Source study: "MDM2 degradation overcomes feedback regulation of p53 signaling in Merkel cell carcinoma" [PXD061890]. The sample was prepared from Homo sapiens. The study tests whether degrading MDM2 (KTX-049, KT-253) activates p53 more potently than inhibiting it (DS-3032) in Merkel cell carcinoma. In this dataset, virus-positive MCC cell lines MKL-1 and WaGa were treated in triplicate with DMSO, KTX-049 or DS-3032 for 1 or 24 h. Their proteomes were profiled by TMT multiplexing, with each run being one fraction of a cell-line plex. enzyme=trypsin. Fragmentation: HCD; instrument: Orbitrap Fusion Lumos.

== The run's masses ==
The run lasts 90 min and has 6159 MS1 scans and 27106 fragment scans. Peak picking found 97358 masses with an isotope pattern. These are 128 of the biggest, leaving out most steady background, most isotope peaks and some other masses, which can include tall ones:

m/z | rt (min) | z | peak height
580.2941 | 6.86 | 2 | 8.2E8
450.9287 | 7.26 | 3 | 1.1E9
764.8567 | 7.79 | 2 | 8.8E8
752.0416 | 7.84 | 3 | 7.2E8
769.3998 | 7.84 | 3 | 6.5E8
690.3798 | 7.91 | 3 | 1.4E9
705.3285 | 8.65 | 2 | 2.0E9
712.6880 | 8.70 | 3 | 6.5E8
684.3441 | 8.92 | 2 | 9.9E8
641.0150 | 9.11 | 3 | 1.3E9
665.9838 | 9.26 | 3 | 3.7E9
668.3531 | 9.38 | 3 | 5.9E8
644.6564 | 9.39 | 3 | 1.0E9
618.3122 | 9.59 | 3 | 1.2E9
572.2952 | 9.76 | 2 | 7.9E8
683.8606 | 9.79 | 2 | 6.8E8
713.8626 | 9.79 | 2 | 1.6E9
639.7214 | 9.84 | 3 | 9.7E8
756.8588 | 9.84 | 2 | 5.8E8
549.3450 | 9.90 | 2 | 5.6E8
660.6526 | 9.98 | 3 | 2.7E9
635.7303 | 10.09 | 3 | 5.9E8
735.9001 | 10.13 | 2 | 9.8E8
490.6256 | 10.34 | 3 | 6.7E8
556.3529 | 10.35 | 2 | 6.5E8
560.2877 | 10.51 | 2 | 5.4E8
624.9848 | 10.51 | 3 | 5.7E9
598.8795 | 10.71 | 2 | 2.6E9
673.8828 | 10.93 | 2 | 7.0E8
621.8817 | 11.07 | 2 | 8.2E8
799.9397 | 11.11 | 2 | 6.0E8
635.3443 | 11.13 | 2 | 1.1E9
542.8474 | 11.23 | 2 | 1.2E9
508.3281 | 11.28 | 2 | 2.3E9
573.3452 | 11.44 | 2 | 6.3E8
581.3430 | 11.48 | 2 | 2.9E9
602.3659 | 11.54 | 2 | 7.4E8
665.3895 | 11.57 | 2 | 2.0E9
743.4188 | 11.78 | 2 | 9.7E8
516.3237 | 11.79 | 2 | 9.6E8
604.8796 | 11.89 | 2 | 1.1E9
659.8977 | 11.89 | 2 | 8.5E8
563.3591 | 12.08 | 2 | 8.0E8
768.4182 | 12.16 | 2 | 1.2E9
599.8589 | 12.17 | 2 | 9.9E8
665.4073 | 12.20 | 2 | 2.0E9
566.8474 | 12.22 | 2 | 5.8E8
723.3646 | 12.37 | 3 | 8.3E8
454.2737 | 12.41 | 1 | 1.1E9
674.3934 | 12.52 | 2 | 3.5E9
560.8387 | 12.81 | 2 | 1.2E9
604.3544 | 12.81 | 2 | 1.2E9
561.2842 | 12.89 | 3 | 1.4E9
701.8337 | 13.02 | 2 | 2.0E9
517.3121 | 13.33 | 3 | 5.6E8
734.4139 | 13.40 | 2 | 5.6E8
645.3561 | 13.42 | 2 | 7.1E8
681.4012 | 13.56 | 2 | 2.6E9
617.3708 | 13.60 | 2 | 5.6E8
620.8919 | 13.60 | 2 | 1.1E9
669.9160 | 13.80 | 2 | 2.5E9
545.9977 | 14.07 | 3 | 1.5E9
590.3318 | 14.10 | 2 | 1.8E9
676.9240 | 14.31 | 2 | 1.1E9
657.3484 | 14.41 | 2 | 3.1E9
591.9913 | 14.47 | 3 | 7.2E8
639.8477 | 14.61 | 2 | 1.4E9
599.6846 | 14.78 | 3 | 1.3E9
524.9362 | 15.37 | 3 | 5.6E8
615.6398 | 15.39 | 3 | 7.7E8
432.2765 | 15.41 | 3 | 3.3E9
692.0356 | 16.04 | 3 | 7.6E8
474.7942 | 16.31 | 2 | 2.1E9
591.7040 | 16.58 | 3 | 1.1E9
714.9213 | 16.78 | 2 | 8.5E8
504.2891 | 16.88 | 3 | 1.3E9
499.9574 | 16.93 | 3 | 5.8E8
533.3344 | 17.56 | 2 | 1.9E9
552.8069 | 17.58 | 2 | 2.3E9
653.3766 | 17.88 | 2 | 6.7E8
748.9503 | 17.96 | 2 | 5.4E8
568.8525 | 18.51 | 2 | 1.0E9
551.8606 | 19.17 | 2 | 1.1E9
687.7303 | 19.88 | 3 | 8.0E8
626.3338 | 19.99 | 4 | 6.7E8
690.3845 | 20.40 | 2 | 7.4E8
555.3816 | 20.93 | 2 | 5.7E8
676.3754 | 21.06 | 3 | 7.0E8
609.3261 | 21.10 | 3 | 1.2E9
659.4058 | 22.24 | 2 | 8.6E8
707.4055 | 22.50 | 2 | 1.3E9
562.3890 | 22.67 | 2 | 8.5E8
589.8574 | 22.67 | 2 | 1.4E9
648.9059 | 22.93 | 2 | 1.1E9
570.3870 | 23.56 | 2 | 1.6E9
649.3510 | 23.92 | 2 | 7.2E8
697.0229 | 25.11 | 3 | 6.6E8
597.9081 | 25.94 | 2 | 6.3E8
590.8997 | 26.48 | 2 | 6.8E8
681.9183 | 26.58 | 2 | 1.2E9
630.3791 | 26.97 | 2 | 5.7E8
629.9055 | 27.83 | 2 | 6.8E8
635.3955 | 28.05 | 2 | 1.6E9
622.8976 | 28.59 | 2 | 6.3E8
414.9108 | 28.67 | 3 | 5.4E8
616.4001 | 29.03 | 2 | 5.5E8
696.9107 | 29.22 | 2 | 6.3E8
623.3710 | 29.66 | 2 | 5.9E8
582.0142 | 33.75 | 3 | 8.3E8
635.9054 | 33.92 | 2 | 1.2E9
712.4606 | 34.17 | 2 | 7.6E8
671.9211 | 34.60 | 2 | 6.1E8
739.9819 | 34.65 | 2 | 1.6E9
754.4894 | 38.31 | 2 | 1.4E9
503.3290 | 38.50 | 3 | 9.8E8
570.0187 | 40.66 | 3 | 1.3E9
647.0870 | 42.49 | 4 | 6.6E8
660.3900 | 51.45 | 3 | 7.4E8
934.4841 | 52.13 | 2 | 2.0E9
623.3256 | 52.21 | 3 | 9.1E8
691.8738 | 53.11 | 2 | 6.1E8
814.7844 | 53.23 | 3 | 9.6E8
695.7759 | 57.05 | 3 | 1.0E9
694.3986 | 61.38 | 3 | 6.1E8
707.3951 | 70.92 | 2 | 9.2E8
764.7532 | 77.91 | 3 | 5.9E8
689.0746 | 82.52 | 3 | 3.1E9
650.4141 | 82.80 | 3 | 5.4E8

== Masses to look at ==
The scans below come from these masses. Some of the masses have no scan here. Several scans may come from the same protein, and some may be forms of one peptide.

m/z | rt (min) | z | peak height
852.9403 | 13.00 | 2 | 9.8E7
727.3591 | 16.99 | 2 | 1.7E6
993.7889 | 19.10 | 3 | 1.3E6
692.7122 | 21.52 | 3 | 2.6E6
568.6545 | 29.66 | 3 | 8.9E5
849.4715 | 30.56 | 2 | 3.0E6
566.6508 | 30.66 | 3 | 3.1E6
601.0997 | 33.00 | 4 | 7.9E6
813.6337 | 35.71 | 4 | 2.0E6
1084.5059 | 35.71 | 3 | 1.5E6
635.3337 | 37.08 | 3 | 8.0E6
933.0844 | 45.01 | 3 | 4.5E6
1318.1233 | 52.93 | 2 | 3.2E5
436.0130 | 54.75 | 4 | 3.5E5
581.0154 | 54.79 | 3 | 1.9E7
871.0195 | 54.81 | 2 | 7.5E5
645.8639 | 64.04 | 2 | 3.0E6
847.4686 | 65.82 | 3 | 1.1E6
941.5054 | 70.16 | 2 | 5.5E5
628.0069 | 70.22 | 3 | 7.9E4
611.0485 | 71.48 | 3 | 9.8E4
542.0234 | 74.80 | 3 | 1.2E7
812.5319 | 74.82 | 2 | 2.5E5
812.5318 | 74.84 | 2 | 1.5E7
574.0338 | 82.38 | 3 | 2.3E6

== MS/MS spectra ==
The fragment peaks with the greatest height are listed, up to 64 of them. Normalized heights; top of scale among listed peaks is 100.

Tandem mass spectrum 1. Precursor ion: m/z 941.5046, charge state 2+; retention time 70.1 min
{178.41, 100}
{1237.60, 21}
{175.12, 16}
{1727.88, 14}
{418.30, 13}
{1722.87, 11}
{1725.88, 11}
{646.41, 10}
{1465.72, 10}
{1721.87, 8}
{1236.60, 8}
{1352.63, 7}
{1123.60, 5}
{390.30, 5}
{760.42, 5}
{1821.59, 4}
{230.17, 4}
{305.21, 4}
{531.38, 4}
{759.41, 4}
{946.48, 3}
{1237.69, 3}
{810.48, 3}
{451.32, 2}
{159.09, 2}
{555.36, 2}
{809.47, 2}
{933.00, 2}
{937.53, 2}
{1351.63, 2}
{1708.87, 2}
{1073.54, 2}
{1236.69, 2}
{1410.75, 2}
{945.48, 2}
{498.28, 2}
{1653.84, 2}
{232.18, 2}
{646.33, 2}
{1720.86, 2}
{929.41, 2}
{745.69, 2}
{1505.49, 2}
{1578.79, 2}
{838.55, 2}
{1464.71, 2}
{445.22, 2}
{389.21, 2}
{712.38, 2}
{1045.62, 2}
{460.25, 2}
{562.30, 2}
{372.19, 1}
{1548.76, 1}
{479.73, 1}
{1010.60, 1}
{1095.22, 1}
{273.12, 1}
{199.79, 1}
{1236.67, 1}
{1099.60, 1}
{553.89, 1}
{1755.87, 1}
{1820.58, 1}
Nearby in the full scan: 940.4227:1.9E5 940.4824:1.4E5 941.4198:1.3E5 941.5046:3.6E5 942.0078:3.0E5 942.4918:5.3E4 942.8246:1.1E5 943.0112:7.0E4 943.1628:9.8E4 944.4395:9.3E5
Fragment matches:
* 175.12 = y1
* 389.21 = y3
* 460.25 = y4
* 646.33 = y5
* 759.41 = y6
* 945.48 = y8
* 1073.54 = y9
* 1236.60 = y10
* 1351.63 = y11
* 1464.71 = y12
* 418.30 = b1
* 531.38 = b2
* 646.41 = b3
* 809.47 = b4
* 937.53 = b5
* 1123.60 = b7
* 1236.69 = b8
* 273.12 = y2-17
* 372.19 = y3-17
* 390.30 = a1
* 159.09 = immonium W
* 305.21 = cleaved tag
* 1237.69 = b8 M+1
Plausible peptides:
#1 [TMTpro]-LLDYQGELWAVDR: 99%
From: 1-phosphatidylinositol 4,5-bisphosphate phosphodiesterase gamma-1 (PLCG1, P19174)

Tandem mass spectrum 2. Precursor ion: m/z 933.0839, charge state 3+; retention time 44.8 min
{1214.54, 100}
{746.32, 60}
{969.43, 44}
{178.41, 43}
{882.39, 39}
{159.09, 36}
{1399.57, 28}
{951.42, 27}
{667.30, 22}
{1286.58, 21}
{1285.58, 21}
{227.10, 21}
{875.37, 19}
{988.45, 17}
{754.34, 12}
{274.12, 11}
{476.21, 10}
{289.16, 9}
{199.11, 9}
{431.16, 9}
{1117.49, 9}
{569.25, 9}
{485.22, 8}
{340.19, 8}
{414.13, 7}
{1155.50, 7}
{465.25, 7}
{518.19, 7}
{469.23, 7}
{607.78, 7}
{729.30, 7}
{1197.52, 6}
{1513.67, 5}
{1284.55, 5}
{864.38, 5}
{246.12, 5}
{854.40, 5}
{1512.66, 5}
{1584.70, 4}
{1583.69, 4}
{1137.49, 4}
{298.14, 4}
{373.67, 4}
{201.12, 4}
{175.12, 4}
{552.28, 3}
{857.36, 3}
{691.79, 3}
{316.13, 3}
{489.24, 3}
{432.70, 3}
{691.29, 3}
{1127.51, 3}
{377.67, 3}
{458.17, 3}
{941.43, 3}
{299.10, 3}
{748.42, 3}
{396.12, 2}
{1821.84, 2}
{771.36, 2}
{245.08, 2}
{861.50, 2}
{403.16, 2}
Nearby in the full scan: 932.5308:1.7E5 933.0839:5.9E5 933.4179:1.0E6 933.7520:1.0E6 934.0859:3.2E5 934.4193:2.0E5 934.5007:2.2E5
Fragment matches:
* 175.12 = y1
* 289.16 = y2
* 489.24 = y4
* 746.32 = y6
* 373.67 = y6(2+)
* 875.37 = y7
* 988.45 = y8
* 1117.49 = y9
* 1214.54 = y10
* 607.78 = y10(2+)
* 1285.58 = y11
* 465.25 = b1
* 552.28 = b2
* 667.30 = b3
* 754.34 = b4
* 882.39 = b5
* 969.43 = b6
* 1155.50 = b7
* 1284.55 = b8
* 1399.57 = b9
* 1512.66 = b10
* 1583.69 = b11
* 729.30 = y6-17
* 857.36 = y7-18
* 1197.52 = y10-17
* 864.38 = b5-18
* 951.42 = b6-18
* 1137.49 = b7-18
* 854.40 = a5
* 941.43 = a6
* 1127.51 = a7
* 199.11 = PE-28 internal
* 227.10 = PE internal
* 245.08 = ED internal
* 246.12 = SW-28 internal
* 274.12 = SW internal
* 298.14 = APE internal
* 316.13 = WE internal
* 340.19 = PEI internal
* 403.16 = SWE internal
* 431.16 = WED internal
* 458.17 = EPC[Carbamidomethyl]A internal
* 469.23 = PEIE internal
* 518.19 = SWED internal
* 159.09 = immonium W
* 1286.58 = y11 M+1
* 1513.67 = b10 M+1
* 1584.70 = b11 M+1
Plausible peptides:
#1 [TMTpro]-C[Carbamidomethyl]SDSQSWEDIAPEIEPC[Carbamidomethyl]AENR: 99%
From: TP53-binding protein 1 (TP53BP1, Q12888)

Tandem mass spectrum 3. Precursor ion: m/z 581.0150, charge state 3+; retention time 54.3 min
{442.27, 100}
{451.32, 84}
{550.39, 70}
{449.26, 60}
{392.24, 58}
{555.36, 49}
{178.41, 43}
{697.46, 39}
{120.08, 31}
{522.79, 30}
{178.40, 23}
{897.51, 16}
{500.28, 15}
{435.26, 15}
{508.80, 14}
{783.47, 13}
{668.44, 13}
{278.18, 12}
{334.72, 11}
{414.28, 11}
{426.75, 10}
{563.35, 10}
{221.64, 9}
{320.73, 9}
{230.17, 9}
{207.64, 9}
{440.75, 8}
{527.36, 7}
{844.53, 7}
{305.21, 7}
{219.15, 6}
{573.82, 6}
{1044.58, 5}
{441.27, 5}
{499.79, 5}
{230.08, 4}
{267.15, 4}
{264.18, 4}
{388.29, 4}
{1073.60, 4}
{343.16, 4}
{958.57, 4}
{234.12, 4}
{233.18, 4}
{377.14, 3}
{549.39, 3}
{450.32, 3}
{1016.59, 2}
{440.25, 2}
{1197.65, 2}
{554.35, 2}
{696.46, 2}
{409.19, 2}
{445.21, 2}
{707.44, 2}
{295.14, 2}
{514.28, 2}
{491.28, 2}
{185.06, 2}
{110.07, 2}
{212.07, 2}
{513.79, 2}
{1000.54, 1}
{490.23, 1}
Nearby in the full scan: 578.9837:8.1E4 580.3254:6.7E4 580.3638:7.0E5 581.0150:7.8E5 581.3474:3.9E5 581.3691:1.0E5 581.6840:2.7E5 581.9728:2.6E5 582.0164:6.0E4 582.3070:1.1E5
Fragment matches:
* 451.32 = y1
* 550.39 = y2
* 697.46 = y3
* 844.53 = y4
* 958.57 = y5
* 1073.60 = y6
* 442.27 = b1
* 221.64 = b1(2+)
* 555.36 = b2
* 278.18 = b2(2+)
* 668.44 = b3
* 334.72 = b3(2+)
* 783.47 = b4
* 392.24 = b4(2+)
* 897.51 = b5
* 449.26 = b5(2+)
* 1044.58 = b6
* 522.79 = b6(2+)
* 440.25 = b5-18(2+)
* 440.75 = b5-17(2+)
* 513.79 = b6-18(2+)
* 514.28 = b6-17(2+)
* 414.28 = a1
* 527.36 = a2
* 1016.59 = a6
* 230.08 = DN internal
* 267.15 = FF-28 internal
* 295.14 = FF internal
* 343.16 = IDN internal
* 377.14 = DNF internal
* 409.19 = NFF internal
* 490.23 = IDNF internal
* 110.07 = immonium H
* 120.08 = immonium F
* 305.21 = cleaved tag
Plausible peptides:
#1 [TMTpro]-HIIDNFFVK[TMTpro]: 99%
From: Transcription intermediary factor 1-alpha (TRIM24, O15164)

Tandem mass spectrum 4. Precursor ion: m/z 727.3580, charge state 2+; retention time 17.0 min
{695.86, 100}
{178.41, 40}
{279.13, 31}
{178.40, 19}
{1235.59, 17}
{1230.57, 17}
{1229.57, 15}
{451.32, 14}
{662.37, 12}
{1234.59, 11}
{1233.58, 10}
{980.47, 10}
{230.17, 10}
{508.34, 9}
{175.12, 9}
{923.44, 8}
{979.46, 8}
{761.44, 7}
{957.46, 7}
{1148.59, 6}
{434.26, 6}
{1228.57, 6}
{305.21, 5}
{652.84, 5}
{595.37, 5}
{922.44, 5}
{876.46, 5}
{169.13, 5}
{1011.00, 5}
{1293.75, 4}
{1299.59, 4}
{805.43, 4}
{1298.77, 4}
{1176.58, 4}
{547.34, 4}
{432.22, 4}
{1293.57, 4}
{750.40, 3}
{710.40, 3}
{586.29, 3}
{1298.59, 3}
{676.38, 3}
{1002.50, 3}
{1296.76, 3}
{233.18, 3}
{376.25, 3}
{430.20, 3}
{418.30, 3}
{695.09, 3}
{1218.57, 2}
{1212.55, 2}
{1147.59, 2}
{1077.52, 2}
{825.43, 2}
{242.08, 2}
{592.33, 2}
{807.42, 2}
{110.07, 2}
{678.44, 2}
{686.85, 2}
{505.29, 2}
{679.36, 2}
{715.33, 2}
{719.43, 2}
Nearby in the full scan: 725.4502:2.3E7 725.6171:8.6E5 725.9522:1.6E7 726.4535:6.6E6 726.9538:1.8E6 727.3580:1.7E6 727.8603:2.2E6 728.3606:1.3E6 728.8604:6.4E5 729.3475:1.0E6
Fragment matches:
* 279.13 = y2
* 376.25 = b1
* 505.29 = b2
* 592.33 = b3
* 679.36 = b4
* 750.40 = b5
* 807.42 = b6
* 922.44 = b7
* 979.46 = b8
* 305.21 = cleaved tag
Plausible peptides:
#1 [TMTpro]-AESSAGDGPVPY: 90%
From: Protein TANC1 (TANC1, Q9C0D5)

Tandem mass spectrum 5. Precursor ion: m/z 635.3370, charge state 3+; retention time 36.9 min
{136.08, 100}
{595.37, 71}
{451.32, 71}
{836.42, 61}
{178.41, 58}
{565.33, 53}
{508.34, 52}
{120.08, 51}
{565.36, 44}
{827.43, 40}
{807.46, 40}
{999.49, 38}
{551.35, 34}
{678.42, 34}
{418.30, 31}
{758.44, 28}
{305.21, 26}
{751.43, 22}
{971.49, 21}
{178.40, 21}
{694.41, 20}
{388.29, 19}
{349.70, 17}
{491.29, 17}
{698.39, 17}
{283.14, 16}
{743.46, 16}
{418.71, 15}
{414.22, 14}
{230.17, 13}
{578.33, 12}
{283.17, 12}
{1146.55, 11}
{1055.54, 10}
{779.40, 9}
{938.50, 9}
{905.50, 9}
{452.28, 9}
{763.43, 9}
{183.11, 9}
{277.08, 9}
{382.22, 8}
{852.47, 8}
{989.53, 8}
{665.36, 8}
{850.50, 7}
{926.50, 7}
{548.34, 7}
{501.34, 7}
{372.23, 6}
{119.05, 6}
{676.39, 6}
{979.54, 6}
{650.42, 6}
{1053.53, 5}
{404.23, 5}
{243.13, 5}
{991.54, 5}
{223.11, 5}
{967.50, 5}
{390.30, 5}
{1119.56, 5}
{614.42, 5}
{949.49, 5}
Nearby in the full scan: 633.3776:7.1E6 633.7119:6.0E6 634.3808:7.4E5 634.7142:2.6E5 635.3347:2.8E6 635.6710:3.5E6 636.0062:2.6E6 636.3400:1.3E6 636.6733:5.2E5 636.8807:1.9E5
Fragment matches:
* 451.32 = y1
* 508.34 = y2
* 595.37 = y3
* 758.44 = y4
* 905.50 = y5
* 491.29 = b1
* 578.33 = b2
* 665.36 = b3
* 779.40 = b4
* 836.42 = b5
* 999.49 = b6
* 1146.55 = b7
* 971.49 = a6
* 120.08 = immonium F
* 136.08 = immonium Y
* 305.21 = cleaved tag
Plausible peptides:
#1 [TMTpro]-WSSNGYFYSGK[TMTpro]: 90%
From: TP53-binding protein 1 (TP53BP1, Q12888)

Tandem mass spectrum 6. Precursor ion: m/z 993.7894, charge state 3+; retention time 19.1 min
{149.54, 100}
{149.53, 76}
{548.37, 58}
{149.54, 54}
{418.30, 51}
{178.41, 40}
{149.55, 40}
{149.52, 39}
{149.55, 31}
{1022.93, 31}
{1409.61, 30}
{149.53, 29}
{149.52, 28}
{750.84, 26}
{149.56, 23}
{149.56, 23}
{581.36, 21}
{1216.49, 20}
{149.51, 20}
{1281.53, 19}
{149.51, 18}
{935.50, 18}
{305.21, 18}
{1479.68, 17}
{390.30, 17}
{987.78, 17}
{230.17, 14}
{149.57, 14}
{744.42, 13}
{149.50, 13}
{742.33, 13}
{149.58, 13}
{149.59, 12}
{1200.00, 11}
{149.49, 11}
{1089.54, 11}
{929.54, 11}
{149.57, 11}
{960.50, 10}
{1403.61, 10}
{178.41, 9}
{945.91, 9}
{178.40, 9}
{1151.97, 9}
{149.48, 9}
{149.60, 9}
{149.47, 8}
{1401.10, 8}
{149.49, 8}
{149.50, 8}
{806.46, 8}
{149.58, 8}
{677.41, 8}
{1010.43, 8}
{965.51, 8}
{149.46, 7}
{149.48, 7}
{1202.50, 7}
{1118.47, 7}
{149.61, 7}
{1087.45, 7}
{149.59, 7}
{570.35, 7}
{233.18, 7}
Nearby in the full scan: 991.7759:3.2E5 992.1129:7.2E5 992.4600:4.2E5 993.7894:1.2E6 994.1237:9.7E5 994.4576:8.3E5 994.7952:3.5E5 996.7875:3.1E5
Fragment matches:
* 548.37 = y2
* 677.41 = y3
* 806.46 = y4
* 935.50 = y5
* 750.84 = y10(2+)
* 945.91 = y14(2+)
* 1010.43 = y15(2+)
* 1118.47 = y17(2+)
* 1200.00 = y18(2+)
* 1281.53 = y19(2+)
* 418.30 = b1
* 581.36 = b2
* 744.42 = b3
* 960.50 = b5
* 1089.54 = b6
* 1479.68 = b10
* 742.33 = y10-17(2+)
* 390.30 = a1
* 987.78 = p-18(3+)
* 305.21 = cleaved tag
Plausible peptides:
#1 [TMTpro]-IYYSEETSSDQGNEDEEEPK[TMTpro], carrying a sodium ion in place of a proton (+21.982 Da) at an undetermined site: 90%
From: 1-phosphatidylinositol 4,5-bisphosphate phosphodiesterase gamma-1 (PLCG1, P19174)

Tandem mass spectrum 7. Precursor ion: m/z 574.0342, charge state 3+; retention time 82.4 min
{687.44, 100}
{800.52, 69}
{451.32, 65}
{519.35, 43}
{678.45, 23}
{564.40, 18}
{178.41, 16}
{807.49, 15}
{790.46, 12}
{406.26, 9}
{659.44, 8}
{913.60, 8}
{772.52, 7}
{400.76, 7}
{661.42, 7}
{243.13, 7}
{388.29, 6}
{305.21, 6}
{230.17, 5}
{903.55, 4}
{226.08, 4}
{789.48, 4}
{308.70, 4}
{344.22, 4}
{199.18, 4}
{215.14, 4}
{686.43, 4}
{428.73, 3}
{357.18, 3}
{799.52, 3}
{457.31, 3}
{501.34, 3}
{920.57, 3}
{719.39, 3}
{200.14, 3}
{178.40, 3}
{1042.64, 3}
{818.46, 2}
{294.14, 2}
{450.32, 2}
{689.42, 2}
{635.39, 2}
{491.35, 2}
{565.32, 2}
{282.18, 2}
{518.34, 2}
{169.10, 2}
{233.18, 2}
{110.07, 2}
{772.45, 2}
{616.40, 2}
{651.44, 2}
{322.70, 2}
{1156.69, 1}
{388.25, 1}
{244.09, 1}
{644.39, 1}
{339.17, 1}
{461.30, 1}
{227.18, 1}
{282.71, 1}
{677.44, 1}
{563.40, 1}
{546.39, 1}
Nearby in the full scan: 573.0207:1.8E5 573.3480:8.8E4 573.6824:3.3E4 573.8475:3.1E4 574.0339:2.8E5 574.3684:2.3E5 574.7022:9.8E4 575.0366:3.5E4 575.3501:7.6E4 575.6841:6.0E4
Fragment matches:
* 451.32 = y1
* 564.40 = y2
* 282.71 = y2(2+)
* 678.45 = y3
* 807.49 = y4
* 920.57 = y5
* 406.26 = b1
* 519.35 = b2
* 616.40 = b3
* 687.44 = b4
* 800.52 = b5
* 913.60 = b6
* 1042.64 = b7
* 1156.69 = b8
* 546.39 = y2-18
* 661.42 = y3-17
* 789.48 = y4-18
* 790.46 = y4-17
* 903.55 = y5-17
* 501.34 = b2-18
* 491.35 = a2
* 659.44 = a4
* 772.52 = a5
* 169.10 = PA internal
* 199.18 = LL-28 internal
* 215.14 = LE-28 internal
* 226.08 = EN-18 internal
* 227.18 = LL internal
* 243.13 = LE internal
* 244.09 = EN internal
* 282.18 = LPA internal
* 339.17 = LEN-18 internal
* 357.18 = LEN internal
* 305.21 = cleaved tag
Plausible peptides:
#1 [TMTpro]-TLPALLENLK[TMTpro]: 99%
From: Transferrin receptor protein 1 (TFRC, P02786)

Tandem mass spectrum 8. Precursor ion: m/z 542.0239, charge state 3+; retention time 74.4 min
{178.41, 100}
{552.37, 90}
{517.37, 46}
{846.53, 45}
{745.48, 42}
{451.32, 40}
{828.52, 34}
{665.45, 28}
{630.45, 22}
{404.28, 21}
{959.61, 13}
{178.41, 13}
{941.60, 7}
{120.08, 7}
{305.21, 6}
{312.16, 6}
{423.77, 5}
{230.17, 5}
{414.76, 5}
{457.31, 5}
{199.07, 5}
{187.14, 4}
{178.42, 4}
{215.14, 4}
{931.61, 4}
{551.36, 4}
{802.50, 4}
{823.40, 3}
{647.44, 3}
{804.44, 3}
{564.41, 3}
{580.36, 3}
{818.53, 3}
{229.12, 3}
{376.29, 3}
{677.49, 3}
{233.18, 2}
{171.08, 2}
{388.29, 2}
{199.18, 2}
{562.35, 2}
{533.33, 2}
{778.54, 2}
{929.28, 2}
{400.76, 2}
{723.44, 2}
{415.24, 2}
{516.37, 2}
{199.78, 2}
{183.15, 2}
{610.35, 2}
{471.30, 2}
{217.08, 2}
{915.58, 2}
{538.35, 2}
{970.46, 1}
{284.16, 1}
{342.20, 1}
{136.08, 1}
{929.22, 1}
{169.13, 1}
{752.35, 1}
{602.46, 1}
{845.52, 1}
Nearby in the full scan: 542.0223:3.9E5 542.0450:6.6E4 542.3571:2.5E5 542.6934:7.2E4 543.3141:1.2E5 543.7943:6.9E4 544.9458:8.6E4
Fragment matches:
* 451.32 = y1
* 552.37 = y2
* 665.45 = y3
* 778.54 = y4
* 404.28 = b1
* 517.37 = b2
* 630.45 = b3
* 745.48 = b4
* 846.53 = b5
* 959.61 = b6
* 647.44 = y3-18
* 828.52 = b5-18
* 941.60 = b6-18
* 376.29 = a1
* 602.46 = a3
* 818.53 = a5
* 931.61 = a6
* 187.14 = TL-28 internal
* 199.07 = DT-18 internal
* 215.14 = TL internal
* 217.08 = DT internal
* 229.12 = ID internal
* 342.20 = IID internal
* 305.21 = cleaved tag
Plausible peptides:
#1 [TMTpro]-VIIDTLITK[TMTpro]: 99%
From: Transcription intermediary factor 1-alpha (TRIM24, O15164)

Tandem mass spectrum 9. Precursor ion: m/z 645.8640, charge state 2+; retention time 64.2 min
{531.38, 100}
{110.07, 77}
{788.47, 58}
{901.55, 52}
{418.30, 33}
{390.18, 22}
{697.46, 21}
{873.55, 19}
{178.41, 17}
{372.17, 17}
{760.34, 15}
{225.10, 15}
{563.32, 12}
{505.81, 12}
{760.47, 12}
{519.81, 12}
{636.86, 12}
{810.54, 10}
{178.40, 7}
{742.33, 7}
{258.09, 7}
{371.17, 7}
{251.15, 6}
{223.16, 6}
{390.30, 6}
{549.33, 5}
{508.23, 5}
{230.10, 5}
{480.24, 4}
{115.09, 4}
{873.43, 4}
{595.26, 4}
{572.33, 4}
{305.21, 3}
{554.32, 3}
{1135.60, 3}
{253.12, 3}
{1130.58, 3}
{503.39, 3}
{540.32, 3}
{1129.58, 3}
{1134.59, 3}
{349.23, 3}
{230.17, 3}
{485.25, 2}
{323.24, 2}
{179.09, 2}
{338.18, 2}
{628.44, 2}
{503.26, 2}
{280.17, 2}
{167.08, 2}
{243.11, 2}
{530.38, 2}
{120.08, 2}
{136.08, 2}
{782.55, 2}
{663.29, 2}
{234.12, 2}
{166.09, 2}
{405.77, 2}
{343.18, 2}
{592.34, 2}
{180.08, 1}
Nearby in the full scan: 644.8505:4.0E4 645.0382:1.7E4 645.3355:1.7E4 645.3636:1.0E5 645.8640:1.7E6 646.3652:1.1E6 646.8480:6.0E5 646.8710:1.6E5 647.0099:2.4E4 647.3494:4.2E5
Fragment matches:
* 166.09 = y1
* 253.12 = y2
* 390.18 = y3
* 503.26 = y4
* 663.29 = y5
* 760.34 = y6
* 873.43 = y7
* 418.30 = b1
* 531.38 = b2
* 628.44 = b3
* 788.47 = b4
* 901.55 = b5
* 519.81 = b6(2+)
* 563.32 = b7(2+)
* 372.17 = y3-18
* 485.25 = y4-18
* 742.33 = y6-18
* 554.32 = b7-18(2+)
* 390.30 = a1
* 503.39 = a2
* 760.47 = a4
* 873.55 = a5
* 636.86 = p-18(2+)
* 223.16 = LH-28 internal
* 225.10 = HS internal
* 230.10 = PC[Carbamidomethyl]-28 internal
* 251.15 = LH internal
* 258.09 = PC[Carbamidomethyl] internal
* 338.18 = LHS internal
* 371.17 = LPC[Carbamidomethyl] internal
* 508.23 = PC[Carbamidomethyl]LH internal
* 595.26 = PC[Carbamidomethyl]LHS internal
* 110.07 = immonium H
* 120.08 = immonium F
* 305.21 = cleaved tag
Plausible peptides:
#1 [TMTpro]-LLPC[Carbamidomethyl]LHSF: 99%
From: Transcription intermediary factor 1-alpha (TRIM24, O15164) (or a close relative)

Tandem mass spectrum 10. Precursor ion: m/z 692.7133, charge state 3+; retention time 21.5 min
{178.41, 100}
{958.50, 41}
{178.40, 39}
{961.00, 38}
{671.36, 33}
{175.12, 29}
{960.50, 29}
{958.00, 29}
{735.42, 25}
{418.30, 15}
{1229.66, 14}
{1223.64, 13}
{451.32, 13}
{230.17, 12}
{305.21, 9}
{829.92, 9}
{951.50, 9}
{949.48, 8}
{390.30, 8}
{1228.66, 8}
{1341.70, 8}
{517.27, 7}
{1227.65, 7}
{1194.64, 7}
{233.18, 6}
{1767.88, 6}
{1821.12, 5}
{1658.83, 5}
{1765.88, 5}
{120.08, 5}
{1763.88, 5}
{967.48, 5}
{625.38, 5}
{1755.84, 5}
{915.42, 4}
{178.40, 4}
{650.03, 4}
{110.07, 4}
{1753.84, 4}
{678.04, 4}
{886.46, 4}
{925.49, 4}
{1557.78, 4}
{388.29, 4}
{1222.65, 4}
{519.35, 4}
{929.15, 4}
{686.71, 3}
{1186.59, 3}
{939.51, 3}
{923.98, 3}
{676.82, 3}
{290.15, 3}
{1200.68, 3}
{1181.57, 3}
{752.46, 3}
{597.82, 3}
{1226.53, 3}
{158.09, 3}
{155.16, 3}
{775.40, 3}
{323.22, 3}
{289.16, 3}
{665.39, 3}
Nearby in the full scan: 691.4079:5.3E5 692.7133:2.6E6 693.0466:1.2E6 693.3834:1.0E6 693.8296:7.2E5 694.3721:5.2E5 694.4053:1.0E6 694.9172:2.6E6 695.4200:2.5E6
Fragment matches:
* 175.12 = y1
* 290.15 = y2
* 1194.64 = y8
* 597.82 = y8(2+)
* 1341.70 = y9
* 671.36 = y9(2+)
* 1557.78 = y11
* 1658.83 = y12
* 829.92 = y12(2+)
* 418.30 = b1
* 519.35 = b2
* 735.42 = b4
* 939.51 = b6
* 951.50 = b12(2+)
* 158.09 = y1-17
* 390.30 = a1
* 686.71 = p-18(3+)
* 120.08 = immonium F
* 305.21 = cleaved tag
Plausible peptides:
#1 [TMTpro]-LTTDFGNAEK[TMTpro]TDR: 99%
From: Transferrin receptor protein 1 (TFRC, P02786)

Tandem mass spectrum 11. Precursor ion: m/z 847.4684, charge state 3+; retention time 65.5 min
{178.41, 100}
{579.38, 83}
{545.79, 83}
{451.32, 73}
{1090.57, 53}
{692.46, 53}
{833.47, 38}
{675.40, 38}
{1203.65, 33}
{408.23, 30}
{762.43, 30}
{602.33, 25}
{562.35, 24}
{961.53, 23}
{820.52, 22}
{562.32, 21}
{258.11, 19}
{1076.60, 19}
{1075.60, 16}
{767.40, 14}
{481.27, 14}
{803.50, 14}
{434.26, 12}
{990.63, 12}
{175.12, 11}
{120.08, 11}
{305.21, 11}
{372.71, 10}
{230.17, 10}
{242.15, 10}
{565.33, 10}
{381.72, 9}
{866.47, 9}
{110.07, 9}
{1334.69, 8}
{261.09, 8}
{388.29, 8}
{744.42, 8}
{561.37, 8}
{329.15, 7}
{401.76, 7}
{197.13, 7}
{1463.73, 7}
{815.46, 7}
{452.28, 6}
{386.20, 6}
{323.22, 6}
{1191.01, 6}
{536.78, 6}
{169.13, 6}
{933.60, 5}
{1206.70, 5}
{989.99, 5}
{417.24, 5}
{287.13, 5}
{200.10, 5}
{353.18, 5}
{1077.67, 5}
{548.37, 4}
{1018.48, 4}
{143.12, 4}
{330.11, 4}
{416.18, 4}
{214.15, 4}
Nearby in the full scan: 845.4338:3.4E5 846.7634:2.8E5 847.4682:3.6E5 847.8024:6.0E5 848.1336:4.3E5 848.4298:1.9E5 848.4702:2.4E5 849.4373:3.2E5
Fragment matches:
* 451.32 = y1
* 579.38 = y2
* 692.46 = y3
* 820.52 = y4
* 933.60 = y5
* 990.63 = y6
* 1206.70 = y8
* 434.26 = b1
* 562.32 = b2
* 675.40 = b3
* 762.43 = b4
* 833.47 = b5
* 961.53 = b6
* 1090.57 = b7
* 1203.65 = b8
* 1334.69 = b9
* 1463.73 = b10
* 561.37 = y2-18
* 562.35 = y2-17
* 803.50 = y4-17
* 744.42 = b4-18
* 815.46 = b5-18
* 200.10 = AQ internal
* 214.15 = QL-28 internal
* 242.15 = QL internal
* 258.11 = QE internal
* 261.09 = ME internal
* 287.13 = SAQ internal
* 329.15 = AQE internal
* 386.20 = SGLQ internal
* 416.18 = SAQE internal
* 305.21 = cleaved tag
Plausible peptides:
#1 [TMTpro]-EQLSAQELMESGLQIQK[TMTpro]: 99%
From: TP53-binding protein 1 (TP53BP1, Q12888)

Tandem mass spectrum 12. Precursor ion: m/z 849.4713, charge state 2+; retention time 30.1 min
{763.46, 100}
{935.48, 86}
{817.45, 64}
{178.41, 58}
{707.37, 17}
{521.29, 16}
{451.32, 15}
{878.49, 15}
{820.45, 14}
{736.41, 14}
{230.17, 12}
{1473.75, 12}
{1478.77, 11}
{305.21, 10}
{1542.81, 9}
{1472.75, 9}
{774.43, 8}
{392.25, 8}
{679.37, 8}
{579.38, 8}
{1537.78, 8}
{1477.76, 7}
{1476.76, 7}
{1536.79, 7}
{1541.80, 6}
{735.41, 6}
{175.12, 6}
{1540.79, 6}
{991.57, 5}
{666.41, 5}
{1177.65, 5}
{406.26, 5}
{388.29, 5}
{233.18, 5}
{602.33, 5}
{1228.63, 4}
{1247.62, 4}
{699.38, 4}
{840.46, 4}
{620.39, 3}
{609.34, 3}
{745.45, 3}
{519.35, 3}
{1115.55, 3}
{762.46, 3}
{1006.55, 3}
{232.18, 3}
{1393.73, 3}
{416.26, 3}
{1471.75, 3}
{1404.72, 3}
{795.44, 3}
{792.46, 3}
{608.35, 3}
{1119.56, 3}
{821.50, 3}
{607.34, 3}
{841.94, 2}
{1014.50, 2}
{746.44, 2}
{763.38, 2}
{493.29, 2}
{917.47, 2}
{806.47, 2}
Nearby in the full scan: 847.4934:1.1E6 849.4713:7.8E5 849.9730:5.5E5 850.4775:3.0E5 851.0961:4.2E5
Fragment matches:
* 451.32 = y1
* 579.38 = y2
* 666.41 = y3
* 763.46 = y4
* 878.49 = y5
* 991.57 = y6
* 1177.65 = y7
* 392.25 = b1
* 521.29 = b2
* 707.37 = b3
* 820.45 = b4
* 935.48 = b5
* 1119.56 = b7
* 1247.62 = b8
* 745.45 = y4-18
* 746.44 = y4-17
* 917.47 = b5-18
* 493.29 = a2
* 679.37 = a3
* 792.46 = a4
* 840.46 = p-18(2+)
* 305.21 = cleaved tag
Plausible peptides:
#1 [TMTpro]-SEWLDPSQK[TMTpro]: 99%
From: Transcription intermediary factor 1-alpha (TRIM24, O15164)

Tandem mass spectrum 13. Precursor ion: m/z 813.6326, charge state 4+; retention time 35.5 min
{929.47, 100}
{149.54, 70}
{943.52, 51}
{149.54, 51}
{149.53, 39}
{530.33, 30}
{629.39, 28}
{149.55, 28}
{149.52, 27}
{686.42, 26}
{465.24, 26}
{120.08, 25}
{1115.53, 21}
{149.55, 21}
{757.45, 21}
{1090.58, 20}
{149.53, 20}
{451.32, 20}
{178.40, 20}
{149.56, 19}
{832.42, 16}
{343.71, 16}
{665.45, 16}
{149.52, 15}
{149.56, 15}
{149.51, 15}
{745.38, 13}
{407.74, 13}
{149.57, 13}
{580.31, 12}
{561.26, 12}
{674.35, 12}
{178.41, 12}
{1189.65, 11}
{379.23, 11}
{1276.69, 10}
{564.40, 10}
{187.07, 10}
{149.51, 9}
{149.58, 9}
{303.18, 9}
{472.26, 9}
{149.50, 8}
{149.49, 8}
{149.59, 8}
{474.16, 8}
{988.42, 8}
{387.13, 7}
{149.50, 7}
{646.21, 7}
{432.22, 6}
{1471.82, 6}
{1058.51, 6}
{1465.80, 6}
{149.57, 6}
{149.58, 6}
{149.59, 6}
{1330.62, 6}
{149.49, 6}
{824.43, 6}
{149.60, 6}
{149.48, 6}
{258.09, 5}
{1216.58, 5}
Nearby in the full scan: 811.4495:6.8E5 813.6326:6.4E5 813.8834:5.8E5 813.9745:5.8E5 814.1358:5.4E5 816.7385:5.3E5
Fragment matches:
* 303.18 = y2
* 432.22 = y3
* 561.26 = y4
* 674.35 = y5
* 745.38 = y6
* 832.42 = y7
* 929.47 = y8
* 465.24 = y8(2+)
* 1058.51 = y9
* 1115.53 = y10
* 1216.58 = y11
* 1330.62 = y12
* 988.42 = y18(2+)
* 530.33 = b3
* 629.39 = b4
* 686.42 = b5
* 757.45 = b6
* 943.52 = b8
* 1090.58 = b9
* 1189.65 = b10
* 1276.69 = b11
* 187.07 = GE internal
* 258.09 = PC[Carbamidomethyl] internal
* 387.13 = PC[Carbamidomethyl]E internal
* 474.16 = SPC[Carbamidomethyl]E internal
* 646.21 = PC[Carbamidomethyl]ESGD internal
* 120.08 = immonium F
Plausible peptides:
#1 [TMTpro]-PGAVGAGEFVSPC[Carbamidomethyl]ESGDNTGEPSALEEQR: 99%
From: TP53-binding protein 1 (TP53BP1, Q12888)

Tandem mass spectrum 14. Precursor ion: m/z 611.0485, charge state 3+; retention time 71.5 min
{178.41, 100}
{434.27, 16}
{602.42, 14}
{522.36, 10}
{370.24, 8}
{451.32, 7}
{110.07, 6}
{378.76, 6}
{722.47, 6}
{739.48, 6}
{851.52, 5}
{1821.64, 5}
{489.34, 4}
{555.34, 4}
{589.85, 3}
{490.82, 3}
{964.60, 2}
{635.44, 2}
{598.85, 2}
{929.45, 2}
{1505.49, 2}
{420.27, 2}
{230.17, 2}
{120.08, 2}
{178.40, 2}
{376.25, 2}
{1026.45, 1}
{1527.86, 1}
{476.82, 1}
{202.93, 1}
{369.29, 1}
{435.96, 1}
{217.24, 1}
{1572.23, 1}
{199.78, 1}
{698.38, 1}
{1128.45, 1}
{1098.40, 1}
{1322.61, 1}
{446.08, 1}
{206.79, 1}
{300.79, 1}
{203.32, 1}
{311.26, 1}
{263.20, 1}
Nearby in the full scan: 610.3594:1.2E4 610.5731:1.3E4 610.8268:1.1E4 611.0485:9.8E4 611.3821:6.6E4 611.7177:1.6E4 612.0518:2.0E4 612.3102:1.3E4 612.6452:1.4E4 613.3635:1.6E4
Fragment matches:
* 451.32 = y1
* 522.36 = y2
* 635.44 = y3
* 722.47 = y4
* 851.52 = y5
* 964.60 = y6
* 376.25 = b1
* 489.34 = b2
* 602.42 = b3
* 739.48 = b4
* 370.24 = b4(2+)
* 434.27 = b5(2+)
* 490.82 = b6(2+)
* 555.34 = b7(2+)
* 598.85 = b8(2+)
* 589.85 = b8-18(2+)
* 110.07 = immonium H
Plausible peptides:
#1 [TMTpro]-ALLHQLESLAK[TMTpro]: 99%
From: Transcription intermediary factor 1-alpha (TRIM24, O15164)

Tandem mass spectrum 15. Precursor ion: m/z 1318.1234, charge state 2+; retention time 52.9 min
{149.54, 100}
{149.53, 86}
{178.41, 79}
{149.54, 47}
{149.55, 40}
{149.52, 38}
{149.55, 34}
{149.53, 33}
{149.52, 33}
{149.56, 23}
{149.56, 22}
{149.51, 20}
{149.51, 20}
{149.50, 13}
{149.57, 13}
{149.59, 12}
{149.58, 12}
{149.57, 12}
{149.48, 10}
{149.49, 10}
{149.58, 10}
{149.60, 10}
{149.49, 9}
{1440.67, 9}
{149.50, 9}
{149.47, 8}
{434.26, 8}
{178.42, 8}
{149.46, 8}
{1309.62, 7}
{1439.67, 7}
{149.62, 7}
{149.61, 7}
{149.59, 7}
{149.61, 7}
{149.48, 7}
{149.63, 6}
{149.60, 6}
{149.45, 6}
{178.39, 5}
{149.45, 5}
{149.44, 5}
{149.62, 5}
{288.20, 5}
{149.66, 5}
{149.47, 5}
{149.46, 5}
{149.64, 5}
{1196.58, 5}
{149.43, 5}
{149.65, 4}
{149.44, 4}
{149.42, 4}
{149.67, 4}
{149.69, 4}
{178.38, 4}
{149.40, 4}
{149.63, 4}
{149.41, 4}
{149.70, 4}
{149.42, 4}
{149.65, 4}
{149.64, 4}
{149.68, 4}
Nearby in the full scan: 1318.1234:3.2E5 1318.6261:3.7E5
Fragment matches:
* 288.20 = y2
* 1439.67 = y13
* 434.26 = b1
* 1196.58 = b9
* 1309.62 = p-17(2+)
* 1440.67 = y13 M+1
Plausible peptides:
#1 [TMTpro]-EGSGFEGLDSSTASSMELEELR: 60%
From: Golgin subfamily A member 5 (GOLGA5, Q8TBA6), if the peptide is right

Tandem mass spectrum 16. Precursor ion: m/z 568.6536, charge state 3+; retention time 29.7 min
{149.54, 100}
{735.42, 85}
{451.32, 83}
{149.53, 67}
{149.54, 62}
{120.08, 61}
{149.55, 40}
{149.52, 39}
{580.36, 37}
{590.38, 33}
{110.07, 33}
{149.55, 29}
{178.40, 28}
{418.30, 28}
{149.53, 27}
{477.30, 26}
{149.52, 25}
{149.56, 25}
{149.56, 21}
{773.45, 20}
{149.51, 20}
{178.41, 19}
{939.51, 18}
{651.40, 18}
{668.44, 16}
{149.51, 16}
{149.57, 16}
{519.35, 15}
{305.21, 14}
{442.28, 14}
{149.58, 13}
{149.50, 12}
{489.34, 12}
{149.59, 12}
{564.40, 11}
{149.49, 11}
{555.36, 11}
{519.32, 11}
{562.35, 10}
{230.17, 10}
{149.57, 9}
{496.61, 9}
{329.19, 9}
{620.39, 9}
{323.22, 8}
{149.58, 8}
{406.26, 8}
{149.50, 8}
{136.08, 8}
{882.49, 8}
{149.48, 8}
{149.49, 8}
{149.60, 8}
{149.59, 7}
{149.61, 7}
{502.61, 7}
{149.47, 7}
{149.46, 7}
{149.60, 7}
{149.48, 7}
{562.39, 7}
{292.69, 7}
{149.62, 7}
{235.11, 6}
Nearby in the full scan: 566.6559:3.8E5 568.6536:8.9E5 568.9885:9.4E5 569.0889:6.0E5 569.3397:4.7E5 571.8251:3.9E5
Against scan 10, the neutral mass is about 372.18 Da lighter. The peaks in common include scan 10's b1, b2, b4 and b6.
Fragment matches:
* 451.32 = y1
* 580.36 = y2
* 651.40 = y3
* 418.30 = b1
* 519.35 = b2
* 620.39 = b3
* 735.42 = b4
* 882.49 = b5
* 939.51 = b6
* 562.35 = y2-18
* 120.08 = immonium F
* 305.21 = cleaved tag
Plausible peptides:
#1 [TMTpro]-LTTDFGNAEK[TMTpro]: 99%
From: Transferrin receptor protein 1 (TFRC, P02786)

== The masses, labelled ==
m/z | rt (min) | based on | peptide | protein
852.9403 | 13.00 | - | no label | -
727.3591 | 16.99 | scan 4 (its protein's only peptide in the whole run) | [TMTpro]-AESSAGDGPVPY | TANC1 (rests on one peptide)
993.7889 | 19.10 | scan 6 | [TMTpro]-IYYSEETSSDQGNEDEEEPK[TMTpro] and a sodium ion in place of a proton (+21.982 Da), position not fixed by the fragments | PLCG1
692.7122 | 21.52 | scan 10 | [TMTpro]-LTTDFGNAEK[TMTpro]TDR | TFRC
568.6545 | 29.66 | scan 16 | [TMTpro]-LTTDFGNAEK[TMTpro] | TFRC
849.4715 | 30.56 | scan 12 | [TMTpro]-SEWLDPSQK[TMTpro] | TRIM24
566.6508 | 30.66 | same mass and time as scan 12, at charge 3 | [TMTpro]-SEWLDPSQK[TMTpro] | TRIM24
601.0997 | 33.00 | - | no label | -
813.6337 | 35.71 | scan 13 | [TMTpro]-PGAVGAGEFVSPC[Carbamidomethyl]ESGDNTGEPSALEEQR | TP53BP1
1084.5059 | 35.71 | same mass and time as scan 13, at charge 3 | [TMTpro]-PGAVGAGEFVSPC[Carbamidomethyl]ESGDNTGEPSALEEQR | TP53BP1
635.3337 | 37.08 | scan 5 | [TMTpro]-WSSNGYFYSGK[TMTpro] | TP53BP1
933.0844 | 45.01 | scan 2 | [TMTpro]-C[Carbamidomethyl]SDSQSWEDIAPEIEPC[Carbamidomethyl]AENR | TP53BP1
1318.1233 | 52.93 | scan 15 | [TMTpro]-EGSGFEGLDSSTASSMELEELR (uncertain) | GOLGA5, if the peptide is right
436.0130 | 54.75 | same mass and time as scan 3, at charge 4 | [TMTpro]-HIIDNFFVK[TMTpro] | TRIM24
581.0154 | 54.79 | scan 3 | [TMTpro]-HIIDNFFVK[TMTpro] | TRIM24
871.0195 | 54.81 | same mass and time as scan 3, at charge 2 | [TMTpro]-HIIDNFFVK[TMTpro] | TRIM24
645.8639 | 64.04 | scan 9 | [TMTpro]-LLPC[Carbamidomethyl]LHSF | TRIM24 (or a close relative)
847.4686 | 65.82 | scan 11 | [TMTpro]-EQLSAQELMESGLQIQK[TMTpro] | TP53BP1
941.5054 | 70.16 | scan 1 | [TMTpro]-LLDYQGELWAVDR | PLCG1
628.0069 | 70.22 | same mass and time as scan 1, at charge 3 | [TMTpro]-LLDYQGELWAVDR | PLCG1
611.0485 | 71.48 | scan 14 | [TMTpro]-ALLHQLESLAK[TMTpro] | TRIM24
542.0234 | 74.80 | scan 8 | [TMTpro]-VIIDTLITK[TMTpro] | TRIM24
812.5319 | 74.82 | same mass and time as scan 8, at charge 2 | [TMTpro]-VIIDTLITK[TMTpro] | TRIM24
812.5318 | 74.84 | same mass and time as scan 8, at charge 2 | [TMTpro]-VIIDTLITK[TMTpro] | TRIM24
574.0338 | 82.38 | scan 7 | [TMTpro]-TLPALLENLK[TMTpro] | TFRC

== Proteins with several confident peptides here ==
- Scans 1 and 6: 2 peptides of 1-phosphatidylinositol 4,5-bisphosphate phosphodiesterase gamma-1 (PLCG1, P19174). These scans cover residues 258-270 and 517-536 of its 1290 residues.
- Scans 2, 5, 11 and 13: 4 peptides of TP53-binding protein 1 (TP53BP1, Q12888). These scans cover residues 277-293, 781-801, 1495-1505 and 1691-1719 of its 1972 residues.
- Scans 3, 8, 9, 12 and 14: 5 peptides of Transcription intermediary factor 1-alpha (TRIM24, O15164). These scans cover residues 70-77, 138-146, 268-276, 326-336 and 802-810 of its 1050 residues. 1 of the peptides could also come from a close relative.
- Scans 7, 10 and 16: 3 peptides of Transferrin receptor protein 1 (TFRC, P02786). These scans cover residues 656-668 and 708-717 of its 760 residues.